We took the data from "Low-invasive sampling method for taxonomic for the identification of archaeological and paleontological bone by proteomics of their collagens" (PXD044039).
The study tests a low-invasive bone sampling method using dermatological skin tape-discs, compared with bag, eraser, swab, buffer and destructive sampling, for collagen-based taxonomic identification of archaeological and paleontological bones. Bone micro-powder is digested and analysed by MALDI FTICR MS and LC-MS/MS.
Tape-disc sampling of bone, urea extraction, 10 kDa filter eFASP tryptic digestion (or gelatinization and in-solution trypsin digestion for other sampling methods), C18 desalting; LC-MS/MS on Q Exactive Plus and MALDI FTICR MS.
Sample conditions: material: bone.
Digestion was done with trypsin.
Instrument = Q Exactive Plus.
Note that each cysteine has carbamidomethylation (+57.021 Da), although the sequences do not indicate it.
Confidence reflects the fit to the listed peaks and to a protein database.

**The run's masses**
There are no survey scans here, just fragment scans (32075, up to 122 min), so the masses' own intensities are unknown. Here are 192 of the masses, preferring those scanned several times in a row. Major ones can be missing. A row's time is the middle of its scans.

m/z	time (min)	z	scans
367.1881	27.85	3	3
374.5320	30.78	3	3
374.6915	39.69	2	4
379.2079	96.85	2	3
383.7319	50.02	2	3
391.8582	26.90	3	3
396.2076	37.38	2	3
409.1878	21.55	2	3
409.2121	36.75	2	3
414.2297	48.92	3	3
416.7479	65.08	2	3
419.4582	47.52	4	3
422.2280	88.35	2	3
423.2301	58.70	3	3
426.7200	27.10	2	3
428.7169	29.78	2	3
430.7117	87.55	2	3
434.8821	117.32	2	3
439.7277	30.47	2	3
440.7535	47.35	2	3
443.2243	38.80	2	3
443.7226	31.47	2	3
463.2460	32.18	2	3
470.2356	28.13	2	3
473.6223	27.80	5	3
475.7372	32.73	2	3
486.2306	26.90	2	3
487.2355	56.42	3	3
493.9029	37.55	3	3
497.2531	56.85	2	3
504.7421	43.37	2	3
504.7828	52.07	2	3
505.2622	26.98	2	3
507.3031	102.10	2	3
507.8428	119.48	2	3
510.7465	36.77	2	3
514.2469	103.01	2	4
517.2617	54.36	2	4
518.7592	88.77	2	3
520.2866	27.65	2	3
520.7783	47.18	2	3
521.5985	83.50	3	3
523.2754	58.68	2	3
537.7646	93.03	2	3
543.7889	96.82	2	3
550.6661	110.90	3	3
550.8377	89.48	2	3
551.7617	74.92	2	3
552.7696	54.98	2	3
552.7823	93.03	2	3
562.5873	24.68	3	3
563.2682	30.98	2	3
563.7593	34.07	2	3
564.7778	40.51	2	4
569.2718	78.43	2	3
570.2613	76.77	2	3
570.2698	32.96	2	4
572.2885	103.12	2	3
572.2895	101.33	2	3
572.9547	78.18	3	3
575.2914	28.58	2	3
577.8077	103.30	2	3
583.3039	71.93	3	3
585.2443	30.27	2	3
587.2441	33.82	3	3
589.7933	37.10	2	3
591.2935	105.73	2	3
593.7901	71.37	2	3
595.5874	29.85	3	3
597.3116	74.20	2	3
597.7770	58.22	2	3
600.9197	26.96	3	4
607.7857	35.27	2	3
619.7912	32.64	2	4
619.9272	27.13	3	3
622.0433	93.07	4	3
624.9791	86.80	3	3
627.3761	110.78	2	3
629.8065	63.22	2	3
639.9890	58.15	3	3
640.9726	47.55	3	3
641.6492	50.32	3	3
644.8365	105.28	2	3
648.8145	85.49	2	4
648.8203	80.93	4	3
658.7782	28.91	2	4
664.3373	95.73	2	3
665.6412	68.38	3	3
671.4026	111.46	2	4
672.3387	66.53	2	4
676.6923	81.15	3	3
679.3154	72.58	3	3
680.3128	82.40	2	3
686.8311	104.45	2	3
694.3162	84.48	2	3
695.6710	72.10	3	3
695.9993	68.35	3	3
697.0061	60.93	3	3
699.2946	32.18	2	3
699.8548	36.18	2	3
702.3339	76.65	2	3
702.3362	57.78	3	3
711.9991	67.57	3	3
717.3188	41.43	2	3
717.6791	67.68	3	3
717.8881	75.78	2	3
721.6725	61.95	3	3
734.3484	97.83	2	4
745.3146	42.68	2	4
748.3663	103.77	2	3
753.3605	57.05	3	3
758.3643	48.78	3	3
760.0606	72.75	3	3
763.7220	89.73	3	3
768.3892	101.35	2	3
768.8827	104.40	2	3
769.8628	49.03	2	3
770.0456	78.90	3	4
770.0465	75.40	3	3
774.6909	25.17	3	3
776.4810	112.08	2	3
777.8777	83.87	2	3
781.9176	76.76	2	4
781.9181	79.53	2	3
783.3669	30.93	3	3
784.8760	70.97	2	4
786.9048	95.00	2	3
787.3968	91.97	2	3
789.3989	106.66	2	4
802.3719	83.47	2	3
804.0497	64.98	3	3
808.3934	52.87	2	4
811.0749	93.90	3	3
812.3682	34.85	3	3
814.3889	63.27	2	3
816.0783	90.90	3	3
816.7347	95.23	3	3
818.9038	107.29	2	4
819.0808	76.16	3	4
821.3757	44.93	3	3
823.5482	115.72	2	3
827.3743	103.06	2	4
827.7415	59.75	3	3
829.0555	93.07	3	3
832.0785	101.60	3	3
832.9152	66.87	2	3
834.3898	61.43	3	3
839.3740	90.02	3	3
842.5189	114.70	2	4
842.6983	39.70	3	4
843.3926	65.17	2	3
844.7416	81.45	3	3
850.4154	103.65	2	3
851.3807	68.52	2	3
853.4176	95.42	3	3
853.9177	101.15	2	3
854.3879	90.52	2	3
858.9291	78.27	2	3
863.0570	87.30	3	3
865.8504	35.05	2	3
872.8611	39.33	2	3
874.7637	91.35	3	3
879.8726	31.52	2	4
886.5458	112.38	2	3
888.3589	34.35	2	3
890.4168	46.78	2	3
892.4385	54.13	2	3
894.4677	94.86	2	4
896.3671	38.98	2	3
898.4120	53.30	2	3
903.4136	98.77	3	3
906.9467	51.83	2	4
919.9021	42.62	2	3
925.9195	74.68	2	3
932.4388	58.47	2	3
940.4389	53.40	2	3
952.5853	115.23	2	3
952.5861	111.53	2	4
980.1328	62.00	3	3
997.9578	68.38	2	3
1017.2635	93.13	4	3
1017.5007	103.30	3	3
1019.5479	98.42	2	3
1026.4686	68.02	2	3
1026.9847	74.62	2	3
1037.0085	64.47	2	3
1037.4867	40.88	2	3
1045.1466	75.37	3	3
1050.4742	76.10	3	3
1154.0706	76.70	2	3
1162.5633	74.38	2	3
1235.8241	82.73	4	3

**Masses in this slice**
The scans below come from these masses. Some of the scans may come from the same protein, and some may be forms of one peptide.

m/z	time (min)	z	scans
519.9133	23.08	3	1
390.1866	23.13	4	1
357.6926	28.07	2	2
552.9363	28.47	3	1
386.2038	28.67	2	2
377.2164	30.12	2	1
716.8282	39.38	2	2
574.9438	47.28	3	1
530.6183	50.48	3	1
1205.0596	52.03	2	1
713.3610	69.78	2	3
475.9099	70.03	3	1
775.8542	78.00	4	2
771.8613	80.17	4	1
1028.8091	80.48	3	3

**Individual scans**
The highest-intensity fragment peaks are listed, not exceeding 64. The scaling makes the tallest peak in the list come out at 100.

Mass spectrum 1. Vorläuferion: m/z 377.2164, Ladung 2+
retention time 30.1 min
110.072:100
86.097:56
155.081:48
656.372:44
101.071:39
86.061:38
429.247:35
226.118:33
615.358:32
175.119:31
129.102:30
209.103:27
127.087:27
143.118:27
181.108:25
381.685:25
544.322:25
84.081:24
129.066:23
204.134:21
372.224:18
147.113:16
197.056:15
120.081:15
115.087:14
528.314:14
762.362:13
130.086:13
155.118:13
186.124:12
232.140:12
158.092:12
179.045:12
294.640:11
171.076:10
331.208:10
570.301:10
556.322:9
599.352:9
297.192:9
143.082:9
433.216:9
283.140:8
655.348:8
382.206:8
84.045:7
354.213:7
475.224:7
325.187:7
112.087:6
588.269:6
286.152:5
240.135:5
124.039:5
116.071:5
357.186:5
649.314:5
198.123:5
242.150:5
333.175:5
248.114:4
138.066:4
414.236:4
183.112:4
Suggested sequence: PGAVGPAGK
Match confidence: 99%
Fragment matches: 147.11 [y1], 204.13 [y2], 372.22 [y4], 429.25 [y5], 528.31 [y6], 599.35 [y7], 656.37 [y8], 155.08 [b2], 226.12 [b3], 325.19 [b4], 382.21 [b5], 129.10 [y1-H2O], 130.09 [y1-NH3], 186.12 [y2-H2O], 354.21 [y4-H2O], 127.09 [a2], 198.12 [a3], 297.19 [a4], 283.14 [int GPAG], 84.08 [Imm-K-NH3]

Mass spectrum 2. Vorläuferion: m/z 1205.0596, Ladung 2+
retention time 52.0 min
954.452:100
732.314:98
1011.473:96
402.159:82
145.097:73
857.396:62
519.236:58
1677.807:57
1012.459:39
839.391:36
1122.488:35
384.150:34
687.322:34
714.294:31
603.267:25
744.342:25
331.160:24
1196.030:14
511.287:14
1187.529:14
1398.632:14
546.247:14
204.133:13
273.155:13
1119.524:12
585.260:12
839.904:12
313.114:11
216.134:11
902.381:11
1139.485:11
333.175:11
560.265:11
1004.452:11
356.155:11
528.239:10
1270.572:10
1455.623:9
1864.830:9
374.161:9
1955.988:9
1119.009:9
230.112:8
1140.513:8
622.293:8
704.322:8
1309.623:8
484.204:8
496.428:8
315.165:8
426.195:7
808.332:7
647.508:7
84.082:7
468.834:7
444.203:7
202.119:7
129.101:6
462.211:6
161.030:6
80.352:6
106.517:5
Suggested sequence: no confident match

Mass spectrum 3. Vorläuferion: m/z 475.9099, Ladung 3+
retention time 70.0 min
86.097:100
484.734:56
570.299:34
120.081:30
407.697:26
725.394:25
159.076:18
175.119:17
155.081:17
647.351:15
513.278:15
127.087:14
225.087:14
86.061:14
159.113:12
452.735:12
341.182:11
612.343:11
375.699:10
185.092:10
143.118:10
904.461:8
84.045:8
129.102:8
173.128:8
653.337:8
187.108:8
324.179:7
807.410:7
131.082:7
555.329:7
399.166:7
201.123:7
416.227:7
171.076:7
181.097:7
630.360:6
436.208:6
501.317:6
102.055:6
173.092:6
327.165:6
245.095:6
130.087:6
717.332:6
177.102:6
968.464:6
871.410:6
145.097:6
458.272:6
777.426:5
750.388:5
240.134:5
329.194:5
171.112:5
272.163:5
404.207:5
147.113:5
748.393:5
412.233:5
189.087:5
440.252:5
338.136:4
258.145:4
Suggested sequence: TGISVPGPM[Oxidation]GPSGPR
Match confidence: 95%
Fragment matches: 175.12 [y1], 329.19 [y3], 416.23 [y4], 513.28 [y5], 570.30 [y6], 717.33 [y7], 407.70 [y8^2], 871.41 [y9], 436.21 [y9^2], 968.46 [y10], 484.73 [y10^2], 159.08 [b2], 272.16 [b3], 653.34 [y7-CH4SO], 750.39 [y8-CH4SO], 375.70 [y8-CH4SO^2], 807.41 [y9-CH4SO], 404.21 [y9-CH4SO^2], 904.46 [y10-CH4SO], 452.74 [y10-CH4SO^2], 341.18 [b4-H2O], 440.25 [b5-H2O], 131.08 [a2], 127.09 [int PG-CO], 143.12 [int GI-CO], 155.08 [int PG], 159.11 [int SV-CO], 171.11 [int GI], 173.13 [int IS-CO], 185.09 [int PS], 187.11 [int SV], 201.12 [int IS], 240.13 [int GIS-H2O], 245.10 [int PM[Oxidation]], 258.15 [int GIS], 86.10 [Imm-L/I]

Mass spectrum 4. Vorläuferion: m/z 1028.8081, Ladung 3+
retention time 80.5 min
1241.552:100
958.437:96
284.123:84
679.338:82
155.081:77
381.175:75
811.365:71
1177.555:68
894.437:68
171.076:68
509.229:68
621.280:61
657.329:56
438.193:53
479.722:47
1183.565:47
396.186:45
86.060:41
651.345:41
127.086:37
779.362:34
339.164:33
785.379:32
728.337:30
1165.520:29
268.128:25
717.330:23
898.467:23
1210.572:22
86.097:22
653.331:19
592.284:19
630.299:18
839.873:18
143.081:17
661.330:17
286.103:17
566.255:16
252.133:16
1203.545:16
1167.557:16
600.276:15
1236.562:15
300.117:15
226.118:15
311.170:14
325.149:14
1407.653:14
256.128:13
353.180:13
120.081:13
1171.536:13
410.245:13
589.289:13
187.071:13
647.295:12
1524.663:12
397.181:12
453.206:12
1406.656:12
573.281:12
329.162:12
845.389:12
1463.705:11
Suggested sequence: GLP[Oxidation]GPP[Oxidation]GAP[Oxidation]GPQGFQGPPGEPGEP[Oxidation]GASGPM[Oxidation]GPR
Match confidence: 30%
Fragment matches: 573.28 [y5], 630.30 [y6], 717.33 [y7], 845.39 [y9], 958.44 [y10], 479.72 [y10^2], 1241.55 [y13], 621.28 [y13^2], 1524.66 [y16], 811.37 [y17^2], 839.87 [y18^2], 1203.55 [y25^2], 679.34 [b8], 1406.66 [b15], 653.33 [y7-CH4SO], 894.44 [y10-CH4SO], 1177.56 [y13-CH4SO], 779.36 [y17-CH4SO^2], 1171.54 [y25-CH4SO^2], 661.33 [b8-H2O], 651.35 [a8], 252.13 [int GPP], 268.13 [int P[Oxidation]GP], 284.12 [int PGE], 300.12 [int GEP[Oxidation]], 325.15 [int GPP[Oxidation]G], 339.16 [int PP[Oxidation]GA], 381.18 [int P[Oxidation]GPP[Oxidation]], 396.19 [int P[Oxidation]GPQ], 438.19 [int P[Oxidation]GPP[Oxidation]G], 453.21 [int P[Oxidation]GPQG], 509.23 [int P[Oxidation]GPP[Oxidation]GA], 600.28 [int P[Oxidation]GPQGF], 86.10 [Imm-L/I], 120.08 [Imm-F], 1407.65 [b15 iso1]

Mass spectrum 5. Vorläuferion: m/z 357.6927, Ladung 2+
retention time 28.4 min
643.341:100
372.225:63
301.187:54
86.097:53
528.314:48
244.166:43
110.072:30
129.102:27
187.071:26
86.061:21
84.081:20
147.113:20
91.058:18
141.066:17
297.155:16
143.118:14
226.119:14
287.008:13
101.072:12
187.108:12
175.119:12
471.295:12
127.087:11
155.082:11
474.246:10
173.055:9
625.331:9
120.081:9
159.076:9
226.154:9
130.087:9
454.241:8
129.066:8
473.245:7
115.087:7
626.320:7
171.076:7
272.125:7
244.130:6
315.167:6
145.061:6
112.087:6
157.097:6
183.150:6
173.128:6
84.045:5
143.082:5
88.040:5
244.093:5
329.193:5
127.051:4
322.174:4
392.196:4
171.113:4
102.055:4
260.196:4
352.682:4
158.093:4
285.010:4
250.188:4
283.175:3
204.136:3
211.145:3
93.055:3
Suggested sequence: ADGVAGPK
Match confidence: 99%
Fragment matches: 147.11 [y1], 244.17 [y2], 301.19 [y3], 372.23 [y4], 471.30 [y5], 528.31 [y6], 643.34 [y7], 322.17 [y7^2], 187.07 [b2], 244.09 [b3], 129.10 [y1-H2O], 130.09 [y1-NH3], 226.15 [y2-H2O], 283.18 [y3-H2O], 625.33 [y7-H2O], 626.32 [y7-NH3], 159.08 [a2], 101.07 [int AG-CO], 127.09 [int GP-CO], 129.07 [int AG], 143.12 [int VA-CO], 145.06 [int DG-CO], 155.08 [int GP], 157.10 [int GV], 171.11 [int VA], 173.06 [int DG], 226.12 [int AGP], 272.13 [int DGV], 84.08 [Imm-K-NH3], 88.04 [Imm-D]

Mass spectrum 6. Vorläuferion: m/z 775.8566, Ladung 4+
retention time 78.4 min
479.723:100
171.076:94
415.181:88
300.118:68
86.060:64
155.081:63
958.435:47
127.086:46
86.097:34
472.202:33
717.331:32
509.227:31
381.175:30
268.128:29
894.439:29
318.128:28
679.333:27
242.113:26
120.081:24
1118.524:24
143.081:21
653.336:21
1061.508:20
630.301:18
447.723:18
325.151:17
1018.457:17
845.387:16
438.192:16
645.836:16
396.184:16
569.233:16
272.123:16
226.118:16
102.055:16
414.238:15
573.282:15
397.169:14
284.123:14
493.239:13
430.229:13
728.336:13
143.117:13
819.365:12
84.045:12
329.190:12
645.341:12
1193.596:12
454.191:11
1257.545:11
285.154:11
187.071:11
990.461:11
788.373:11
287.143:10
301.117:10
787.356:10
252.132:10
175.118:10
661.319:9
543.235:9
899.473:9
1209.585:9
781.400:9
Suggested sequence: GLP[Oxidation]GP[Oxidation]PGAP[Oxidation]GPQGFQGPPGEP[Oxidation]GEP[Oxidation]GASGP[Oxidation]MGPR
Match confidence: 15%
Competing matches: GLP[Oxidation]GPP[Oxidation]GAPGP[Oxidation]QGFQGPPGEP[Oxidation]GEP[Oxidation]GASGP[Oxidation]MGPR 15%
Fragment matches (best match): 175.12 [y1], 329.19 [y3], 573.28 [y5], 287.14 [y5^2], 630.30 [y6], 717.33 [y7], 788.37 [y8], 845.39 [y9], 958.44 [y10], 479.72 [y10^2], 1257.55 [y13], 819.37 [y17^2], 679.33 [b8], 661.32 [b8-H2O], 143.12 [a2], 226.12 [int PGA], 242.11 [int GAP[Oxidation]], 252.13 [int GPP], 268.13 [int GP[Oxidation]P], 284.12 [int P[Oxidation]GP[Oxidation]], 300.12 [int GEP[Oxidation]], 325.15 [int GP[Oxidation]PG], 381.18 [int P[Oxidation]GP[Oxidation]P], 396.18 [int P[Oxidation]GPQ], 397.17 [int PGEP[Oxidation]], 454.19 [int PGEP[Oxidation]G], 493.24 [int PGAP[Oxidation]GP], 84.05 [Imm-E-H2O], 86.10 [Imm-L/I], 102.06 [Imm-E], 120.08 [Imm-F]

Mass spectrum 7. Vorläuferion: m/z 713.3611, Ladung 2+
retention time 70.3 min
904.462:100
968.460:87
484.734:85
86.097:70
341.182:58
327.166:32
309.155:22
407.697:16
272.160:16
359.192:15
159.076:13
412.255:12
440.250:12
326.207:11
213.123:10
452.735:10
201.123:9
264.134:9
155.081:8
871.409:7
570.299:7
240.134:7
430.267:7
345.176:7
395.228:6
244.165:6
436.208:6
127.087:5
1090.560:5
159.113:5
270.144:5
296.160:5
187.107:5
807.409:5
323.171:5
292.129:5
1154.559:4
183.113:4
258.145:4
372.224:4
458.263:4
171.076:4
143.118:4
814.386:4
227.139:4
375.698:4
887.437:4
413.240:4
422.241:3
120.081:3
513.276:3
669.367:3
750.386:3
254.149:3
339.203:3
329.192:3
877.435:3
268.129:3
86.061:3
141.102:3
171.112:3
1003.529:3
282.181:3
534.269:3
Same neutral mass as scan 3, at another charge and at about the same time. The peaks in common include scan 3's y3, y5, y6, y8^2, y9, y9^2, y10 and y10^2.
Suggested sequence: TGISVPGPM[Oxidation]GPSGPR
Match confidence: 85%
Competing matches: TGISVPGP[Oxidation]MGPSGPR 10%
Fragment matches (best match): 329.19 [y3], 513.28 [y5], 570.30 [y6], 814.39 [y8], 407.70 [y8^2], 871.41 [y9], 436.21 [y9^2], 968.46 [y10], 484.73 [y10^2], 534.27 [y11^2], 159.08 [b2], 272.16 [b3], 359.19 [b4], 458.26 [b5], 1154.56 [b13], 750.39 [y8-CH4SO], 375.70 [y8-CH4SO^2], 807.41 [y9-CH4SO], 904.46 [y10-CH4SO], 452.74 [y10-CH4SO^2], 1003.53 [y11-CH4SO], 1090.56 [y12-CH4SO], 254.15 [b3-H2O], 341.18 [b4-H2O], 440.25 [b5-H2O], 244.17 [a3], 430.27 [a5], 127.09 [int PG-CO], 143.12 [int GI-CO], 155.08 [int PG], 159.11 [int SV-CO], 171.11 [int GI], 183.11 [int IS-H2O], 187.11 [int SV], 201.12 [int IS], 240.13 [int GIS-H2O], 258.15 [int GIS], 86.10 [Imm-L/I]

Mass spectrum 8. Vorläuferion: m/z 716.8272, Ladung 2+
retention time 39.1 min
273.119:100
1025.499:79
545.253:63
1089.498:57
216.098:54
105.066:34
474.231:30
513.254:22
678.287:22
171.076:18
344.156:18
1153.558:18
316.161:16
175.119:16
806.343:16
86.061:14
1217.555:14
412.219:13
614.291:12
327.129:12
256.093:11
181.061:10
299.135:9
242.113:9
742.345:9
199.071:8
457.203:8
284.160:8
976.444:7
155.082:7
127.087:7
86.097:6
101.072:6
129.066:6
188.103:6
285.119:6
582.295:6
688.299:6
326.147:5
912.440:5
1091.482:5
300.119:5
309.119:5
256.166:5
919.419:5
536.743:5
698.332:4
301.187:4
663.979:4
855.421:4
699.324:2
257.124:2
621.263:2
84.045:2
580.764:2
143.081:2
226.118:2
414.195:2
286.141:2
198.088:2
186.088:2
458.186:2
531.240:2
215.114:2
Suggested sequence: SQGAP[Oxidation]GIQGM[Oxidation]P[Oxidation]GER
Match confidence: 35%
Competing matches: SQGAP[Oxidation]GLQGM[Oxidation]P[Oxidation]GER 35%
Fragment matches (best match): 175.12 [y1], 474.23 [y4], 621.26 [y5], 678.29 [y6], 806.34 [y7], 976.44 [y9], 1089.50 [y10], 545.25 [y10^2], 1217.56 [y12], 216.10 [b2], 273.12 [b3], 344.16 [b4], 457.20 [b5], 614.29 [y6-CH4SO], 742.35 [y7-CH4SO], 1025.50 [y10-CH4SO], 513.25 [y10-CH4SO^2], 536.74 [y10-NH3^2], 1153.56 [y12-CH4SO], 198.09 [b2-H2O], 199.07 [b2-NH3], 256.09 [b3-NH3], 326.15 [b4-H2O], 327.13 [b4-NH3], 188.10 [a2], 316.16 [a4], 129.07 [int GA], 143.08 [int P[Oxidation]G-CO], 171.08 [int P[Oxidation]G], 186.09 [int QG], 242.11 [int GAP[Oxidation]], 257.12 [int QGA], 284.16 [int P[Oxidation]GI], 299.14 [int GAP[Oxidation]G], 300.12 [int P[Oxidation]GE], 412.22 [int P[Oxidation]GIQ], 84.05 [Imm-E-H2O], 86.10 [Imm-L/I], 101.07 [Imm-Q]

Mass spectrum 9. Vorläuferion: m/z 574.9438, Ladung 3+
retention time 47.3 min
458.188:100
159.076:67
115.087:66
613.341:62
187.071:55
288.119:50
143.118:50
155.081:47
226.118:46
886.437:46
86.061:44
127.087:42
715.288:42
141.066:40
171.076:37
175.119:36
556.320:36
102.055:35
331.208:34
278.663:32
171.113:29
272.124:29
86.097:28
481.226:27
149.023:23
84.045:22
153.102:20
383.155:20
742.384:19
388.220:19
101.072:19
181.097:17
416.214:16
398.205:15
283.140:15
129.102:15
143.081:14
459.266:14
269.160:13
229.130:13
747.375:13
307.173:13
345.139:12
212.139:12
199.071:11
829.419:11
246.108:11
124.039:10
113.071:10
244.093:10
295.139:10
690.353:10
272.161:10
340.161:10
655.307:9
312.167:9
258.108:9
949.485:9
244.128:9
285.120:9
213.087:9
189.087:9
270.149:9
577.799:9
Suggested sequence: GEGGPQ[Deamidated]GPRGSEGPQGVR
Match confidence: 85%
Fragment matches: 175.12 [y1], 331.21 [y3], 459.27 [y4], 556.32 [y5], 278.66 [y5^2], 613.34 [y6], 307.17 [y6^2], 742.38 [y7], 829.42 [y8], 886.44 [y9], 187.07 [b2], 244.09 [b3], 270.15 [y5-NH3^2], 159.08 [a2], 283.14 [int GPQ], 340.16 [int GPQG], 84.05 [Imm-E-H2O], 101.07 [Imm-Q], 102.06 [Imm-E]

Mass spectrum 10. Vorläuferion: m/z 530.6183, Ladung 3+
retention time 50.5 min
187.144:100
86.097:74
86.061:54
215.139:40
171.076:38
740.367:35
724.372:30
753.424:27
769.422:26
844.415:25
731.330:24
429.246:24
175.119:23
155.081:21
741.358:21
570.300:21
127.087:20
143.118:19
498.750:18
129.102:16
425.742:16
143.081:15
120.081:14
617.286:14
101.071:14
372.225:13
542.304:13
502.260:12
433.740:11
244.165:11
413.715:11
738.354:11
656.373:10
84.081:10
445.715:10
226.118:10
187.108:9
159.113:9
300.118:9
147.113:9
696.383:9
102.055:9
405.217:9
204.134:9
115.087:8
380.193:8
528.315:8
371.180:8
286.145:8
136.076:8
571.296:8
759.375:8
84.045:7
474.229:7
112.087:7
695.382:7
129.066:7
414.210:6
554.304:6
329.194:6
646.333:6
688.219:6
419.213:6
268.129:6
Relative to scan 1, this peptide measures about 836.41 Da heavier. The peaks in common include that scan's y1, y2, y4, y5, y6 and y8.
Suggested sequence: AGERGVP[Oxidation]GPPGAVGPAGK
Match confidence: 60%
Competing matches: AGERGVPGPP[Oxidation]GAVGPAGK 10%
Fragment matches (best match): 147.11 [y1], 204.13 [y2], 372.23 [y4], 429.25 [y5], 528.32 [y6], 656.37 [y8], 753.42 [y9], 425.74 [y10^2], 129.07 [b2], 414.21 [b4], 570.30 [b6], 740.37 [b8], 419.21 [b9^2], 129.10 [y1-H2O], 187.11 [y2-NH3], 502.26 [y12-NH3^2], 101.07 [a2], 542.30 [a6], 226.12 [int PGA], 268.13 [int P[Oxidation]GP], 84.05 [Imm-E-H2O], 84.08 [Imm-K-NH3], 102.06 [Imm-E], 112.09 [Imm-R-NH3]

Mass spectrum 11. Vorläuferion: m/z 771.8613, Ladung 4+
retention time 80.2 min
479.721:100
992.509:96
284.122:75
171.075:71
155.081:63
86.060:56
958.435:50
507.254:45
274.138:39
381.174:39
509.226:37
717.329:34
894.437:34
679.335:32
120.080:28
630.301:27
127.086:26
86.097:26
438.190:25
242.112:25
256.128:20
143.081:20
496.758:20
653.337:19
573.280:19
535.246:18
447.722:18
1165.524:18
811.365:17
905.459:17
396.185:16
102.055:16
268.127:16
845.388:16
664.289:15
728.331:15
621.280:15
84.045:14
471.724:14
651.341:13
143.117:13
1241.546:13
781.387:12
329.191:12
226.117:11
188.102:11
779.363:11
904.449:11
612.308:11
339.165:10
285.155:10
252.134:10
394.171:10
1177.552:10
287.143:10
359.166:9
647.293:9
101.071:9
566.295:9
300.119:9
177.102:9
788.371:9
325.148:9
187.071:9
Suggested sequence: GLP[Oxidation]GPP[Oxidation]GAP[Oxidation]GPQGFQGPPGEPGEP[Oxidation]GASGPM[Oxidation]GPR
Match confidence: 30%
Fragment matches: 329.19 [y3], 573.28 [y5], 287.14 [y5^2], 630.30 [y6], 717.33 [y7], 359.17 [y7^2], 788.37 [y8], 845.39 [y9], 958.44 [y10], 479.72 [y10^2], 1241.55 [y13], 621.28 [y13^2], 811.37 [y17^2], 679.34 [b8], 653.34 [y7-CH4SO], 781.39 [y9-CH4SO], 894.44 [y10-CH4SO], 447.72 [y10-CH4SO^2], 535.25 [y11-H2O^2], 1177.55 [y13-CH4SO], 779.36 [y17-CH4SO^2], 143.12 [a2], 651.34 [a8], 242.11 [int P[Oxidation]GA], 252.13 [int GPP], 268.13 [int P[Oxidation]GP], 284.12 [int PGE], 300.12 [int GEP[Oxidation]], 325.15 [int GPP[Oxidation]G], 339.17 [int PP[Oxidation]GA], 381.17 [int P[Oxidation]GPP[Oxidation]], 396.19 [int P[Oxidation]GPQ], 84.05 [Imm-E-H2O], 86.10 [Imm-L/I], 101.07 [Imm-Q], 102.06 [Imm-E], 120.08 [Imm-F]

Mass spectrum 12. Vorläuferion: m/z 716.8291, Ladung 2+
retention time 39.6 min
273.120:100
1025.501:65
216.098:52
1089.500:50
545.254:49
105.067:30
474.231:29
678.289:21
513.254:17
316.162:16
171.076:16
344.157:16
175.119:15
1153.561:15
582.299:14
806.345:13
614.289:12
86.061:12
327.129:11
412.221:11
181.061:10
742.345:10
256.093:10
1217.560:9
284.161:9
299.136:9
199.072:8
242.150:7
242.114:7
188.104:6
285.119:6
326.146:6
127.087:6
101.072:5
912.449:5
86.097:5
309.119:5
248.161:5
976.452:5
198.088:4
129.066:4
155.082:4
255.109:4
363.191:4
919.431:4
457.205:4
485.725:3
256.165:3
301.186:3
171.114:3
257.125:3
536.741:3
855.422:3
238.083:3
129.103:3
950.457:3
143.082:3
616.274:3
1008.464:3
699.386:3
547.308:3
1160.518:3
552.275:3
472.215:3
Suggested sequence: SQGAP[Oxidation]GIQGM[Oxidation]P[Oxidation]GER
Match confidence: 35%
Competing matches: SQGAP[Oxidation]GLQGM[Oxidation]P[Oxidation]GER 35%
Fragment matches (best match): 175.12 [y1], 474.23 [y4], 678.29 [y6], 806.35 [y7], 919.43 [y8], 976.45 [y9], 1089.50 [y10], 545.25 [y10^2], 1217.56 [y12], 216.10 [b2], 273.12 [b3], 344.16 [b4], 457.21 [b5], 614.29 [y6-CH4SO], 742.35 [y7-CH4SO], 912.45 [y9-CH4SO], 1025.50 [y10-CH4SO], 513.25 [y10-CH4SO^2], 536.74 [y10-NH3^2], 1153.56 [y12-CH4SO], 198.09 [b2-H2O], 199.07 [b2-NH3], 255.11 [b3-H2O], 256.09 [b3-NH3], 326.15 [b4-H2O], 327.13 [b4-NH3], 188.10 [a2], 316.16 [a4], 129.07 [int GA], 143.08 [int P[Oxidation]G-CO], 171.08 [int P[Oxidation]G], 171.11 [int GI], 242.11 [int GAP[Oxidation]], 242.15 [int IQ], 257.13 [int QGA], 284.16 [int P[Oxidation]GI], 299.14 [int GAP[Oxidation]G], 412.22 [int P[Oxidation]GIQ], 616.27 [int P[Oxidation]GIQGM[Oxidation]], 86.10 [Imm-L/I], 101.07 [Imm-Q]

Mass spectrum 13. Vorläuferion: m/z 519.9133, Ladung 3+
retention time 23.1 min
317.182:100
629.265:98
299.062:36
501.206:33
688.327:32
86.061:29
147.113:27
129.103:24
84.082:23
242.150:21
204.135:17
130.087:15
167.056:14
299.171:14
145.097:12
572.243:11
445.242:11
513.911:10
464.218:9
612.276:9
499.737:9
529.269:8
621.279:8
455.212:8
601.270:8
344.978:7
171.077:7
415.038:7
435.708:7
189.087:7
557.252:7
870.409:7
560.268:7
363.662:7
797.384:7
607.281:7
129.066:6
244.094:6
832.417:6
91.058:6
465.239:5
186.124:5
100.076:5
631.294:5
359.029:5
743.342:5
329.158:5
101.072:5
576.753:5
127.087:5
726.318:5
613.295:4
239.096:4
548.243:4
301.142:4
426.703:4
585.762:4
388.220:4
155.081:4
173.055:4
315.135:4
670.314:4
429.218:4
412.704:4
Suggested sequence: GDRGDAGP[Oxidation]KGADGAP[Oxidation]GK
Match confidence: 55%
Fragment matches: 147.11 [y1], 204.14 [y2], 317.18 [y3], 388.22 [y4], 445.24 [y5], 560.27 [y6], 688.33 [y8], 465.24 [y10^2], 529.27 [y12^2], 173.06 [b2], 329.16 [b3], 501.21 [b5], 572.24 [b6], 629.27 [b7], 315.14 [b7^2], 870.41 [b9], 435.71 [b9^2], 464.22 [b10^2], 499.74 [b11^2], 557.25 [b12^2], 585.76 [b13^2], 621.28 [b14^2], 129.10 [y1-H2O], 130.09 [y1-NH3], 186.12 [y2-H2O], 299.17 [y3-H2O], 613.30 [y7-H2O], 670.31 [y8-H2O], 426.70 [b9-H2O^2], 455.21 [b10-H2O^2], 548.24 [b12-H2O^2], 576.75 [b13-H2O^2], 612.28 [b14-H2O^2], 601.27 [a7], 513.91 [precursor-H2O^3], 101.07 [int AG-CO], 129.07 [int AG], 171.08 [int GP[Oxidation]], 242.15 [int P[Oxidation]K], 244.09 [int GDA], 84.08 [Imm-K-NH3]

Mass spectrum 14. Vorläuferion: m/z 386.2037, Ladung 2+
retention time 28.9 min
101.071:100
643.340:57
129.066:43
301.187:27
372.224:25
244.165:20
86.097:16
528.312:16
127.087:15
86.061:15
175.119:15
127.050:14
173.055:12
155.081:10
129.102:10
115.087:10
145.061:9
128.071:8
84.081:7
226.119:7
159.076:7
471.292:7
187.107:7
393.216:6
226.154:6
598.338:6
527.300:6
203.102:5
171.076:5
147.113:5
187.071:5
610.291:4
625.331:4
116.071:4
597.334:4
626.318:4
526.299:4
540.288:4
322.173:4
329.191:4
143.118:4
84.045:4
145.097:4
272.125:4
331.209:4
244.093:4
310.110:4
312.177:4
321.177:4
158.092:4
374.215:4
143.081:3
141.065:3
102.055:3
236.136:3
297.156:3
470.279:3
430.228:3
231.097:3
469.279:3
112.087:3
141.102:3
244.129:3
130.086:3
Against scan 5, the neutral mass is about 57.02 Da heavier. Shared peaks include scan 5's y1, y2, y3, y4, y5, y6, y7 and y7^2. Shifted by that mass: scan 5's b2 to 244.09 (b3 here).
Suggested sequence: GADGVAGPK
Match confidence: 99%
Fragment matches: 147.11 [y1], 244.17 [y2], 301.19 [y3], 372.22 [y4], 471.29 [y5], 528.31 [y6], 643.34 [y7], 322.17 [y7^2], 129.07 [b2], 244.09 [b3], 129.10 [y1-H2O], 130.09 [y1-NH3], 226.15 [y2-H2O], 625.33 [y7-H2O], 626.32 [y7-NH3], 101.07 [a2], 127.09 [int GP-CO], 145.06 [int DG-CO], 155.08 [int GP], 159.08 [int AD-CO], 173.06 [int DG], 187.07 [int AD], 226.12 [int AGP], 272.13 [int DGV], 84.08 [Imm-K-NH3]

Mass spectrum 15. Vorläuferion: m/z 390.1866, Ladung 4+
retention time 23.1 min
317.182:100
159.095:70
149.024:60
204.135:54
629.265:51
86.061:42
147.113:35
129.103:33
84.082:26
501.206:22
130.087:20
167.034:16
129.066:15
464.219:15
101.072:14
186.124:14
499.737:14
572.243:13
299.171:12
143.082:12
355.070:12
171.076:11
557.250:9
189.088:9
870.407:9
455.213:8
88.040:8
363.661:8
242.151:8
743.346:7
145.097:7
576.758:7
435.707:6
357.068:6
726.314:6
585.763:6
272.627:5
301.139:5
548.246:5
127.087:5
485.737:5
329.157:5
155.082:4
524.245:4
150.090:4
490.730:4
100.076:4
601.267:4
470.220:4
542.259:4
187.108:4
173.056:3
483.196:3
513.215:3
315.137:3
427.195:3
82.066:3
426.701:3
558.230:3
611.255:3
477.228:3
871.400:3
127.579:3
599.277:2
Suggested sequence: GDRGDAGP[Oxidation]KGADGAP[Oxidation]GK
Match confidence: 70%
Fragment matches: 147.11 [y1], 204.14 [y2], 317.18 [y3], 159.10 [y3^2], 173.06 [b2], 329.16 [b3], 501.21 [b5], 572.24 [b6], 629.27 [b7], 315.14 [b7^2], 870.41 [b9], 435.71 [b9^2], 464.22 [b10^2], 499.74 [b11^2], 557.25 [b12^2], 585.76 [b13^2], 129.10 [y1-H2O], 130.09 [y1-NH3], 186.12 [y2-H2O], 187.11 [y2-NH3], 299.17 [y3-H2O], 542.26 [y6-H2O], 483.20 [b5-H2O], 611.26 [b7-H2O], 426.70 [b9-H2O^2], 427.20 [b9-NH3^2], 455.21 [b10-H2O^2], 490.73 [b11-H2O^2], 548.25 [b12-H2O^2], 576.76 [b13-H2O^2], 601.27 [a7], 101.07 [int AG-CO], 129.07 [int AG], 143.08 [int GP[Oxidation]-CO], 171.08 [int GP[Oxidation]], 242.15 [int P[Oxidation]K], 84.08 [Imm-K-NH3], 88.04 [Imm-D]

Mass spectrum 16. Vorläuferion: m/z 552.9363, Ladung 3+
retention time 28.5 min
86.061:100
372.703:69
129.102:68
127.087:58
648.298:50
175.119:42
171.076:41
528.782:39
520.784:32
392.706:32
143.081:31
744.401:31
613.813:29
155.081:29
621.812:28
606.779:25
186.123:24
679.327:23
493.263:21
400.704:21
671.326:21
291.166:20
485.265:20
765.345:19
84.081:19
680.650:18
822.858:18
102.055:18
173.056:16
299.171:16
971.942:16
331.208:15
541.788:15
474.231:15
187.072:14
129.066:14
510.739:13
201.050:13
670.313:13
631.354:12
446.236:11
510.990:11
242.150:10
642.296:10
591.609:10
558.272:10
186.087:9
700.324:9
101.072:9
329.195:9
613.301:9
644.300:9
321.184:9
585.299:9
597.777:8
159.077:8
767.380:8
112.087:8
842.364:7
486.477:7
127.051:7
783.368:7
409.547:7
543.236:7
Suggested sequence: GDAGP[Oxidation]KGADGAP[Oxidation]GKDGVR
Match confidence: 70%
Fragment matches: 175.12 [y1], 331.21 [y3], 446.24 [y4], 631.35 [y6], 744.40 [y7], 372.70 [y7^2], 558.27 [y12^2], 173.06 [b2], 670.31 [b8], 842.36 [b10], 613.81 [y13-NH3^2], 597.78 [b14-NH3^2], 84.08 [Imm-K-NH3], 112.09 [Imm-R-NH3]

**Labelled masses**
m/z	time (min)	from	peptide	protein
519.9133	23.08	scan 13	GDRGDAGP[Oxidation]KGADGAP[Oxidation]GK (uncertain)	COL1A1, if the peptide is right
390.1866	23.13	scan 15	GDRGDAGP[Oxidation]KGADGAP[Oxidation]GK (uncertain)	COL1A1, if the peptide is right
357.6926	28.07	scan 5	ADGVAGPK	COL1A1
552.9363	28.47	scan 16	GDAGP[Oxidation]KGADGAP[Oxidation]GKDGVR (uncertain)	COL1A1, if the peptide is right
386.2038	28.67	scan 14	GADGVAGPK	COL1A1
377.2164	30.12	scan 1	PGAVGPAGK	COL1A1
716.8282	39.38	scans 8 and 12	SQGAP[Oxidation]GIQGM[Oxidation]P[Oxidation]GER (only a guess)	COL1A1, if the peptide is right
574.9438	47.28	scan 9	GEGGPQ[Deamidated]GPRGSEGPQGVR	COL1A1
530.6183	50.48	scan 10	AGERGVP[Oxidation]GPPGAVGPAGK (uncertain)	COL1A1, if the peptide is right
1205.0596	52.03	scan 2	not assigned	-
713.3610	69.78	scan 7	TGISVPGPM[Oxidation]GPSGPR (site uncertain)	COL1A1
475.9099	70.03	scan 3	TGISVPGPM[Oxidation]GPSGPR	COL1A1
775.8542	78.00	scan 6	GLP[Oxidation]GP[Oxidation]PGAP[Oxidation]GPQGFQGPPGEP[Oxidation]GEP[Oxidation]GASGP[Oxidation]MGPR (only a guess)	COL1A1, if the peptide is right
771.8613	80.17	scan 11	GLP[Oxidation]GPP[Oxidation]GAP[Oxidation]GPQGFQGPPGEPGEP[Oxidation]GASGPM[Oxidation]GPR (only a guess)	COL1A1, if the peptide is right
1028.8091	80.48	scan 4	GLP[Oxidation]GPP[Oxidation]GAP[Oxidation]GPQGFQGPPGEPGEP[Oxidation]GASGPM[Oxidation]GPR (only a guess)	COL1A1, if the peptide is right

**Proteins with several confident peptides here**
- Scans 1, 3, 5, 7, 9 and 14: 5 peptides of Collagen alpha-1(I) chain (COL1A1, P02453, Bos taurus). These scans cover residues 172-186, 352-369, 496-504 and 603-611 of its 1463 residues. Scans 4, 6, 8, 10, 11, 12, 13, 15 and 16 may belong here too.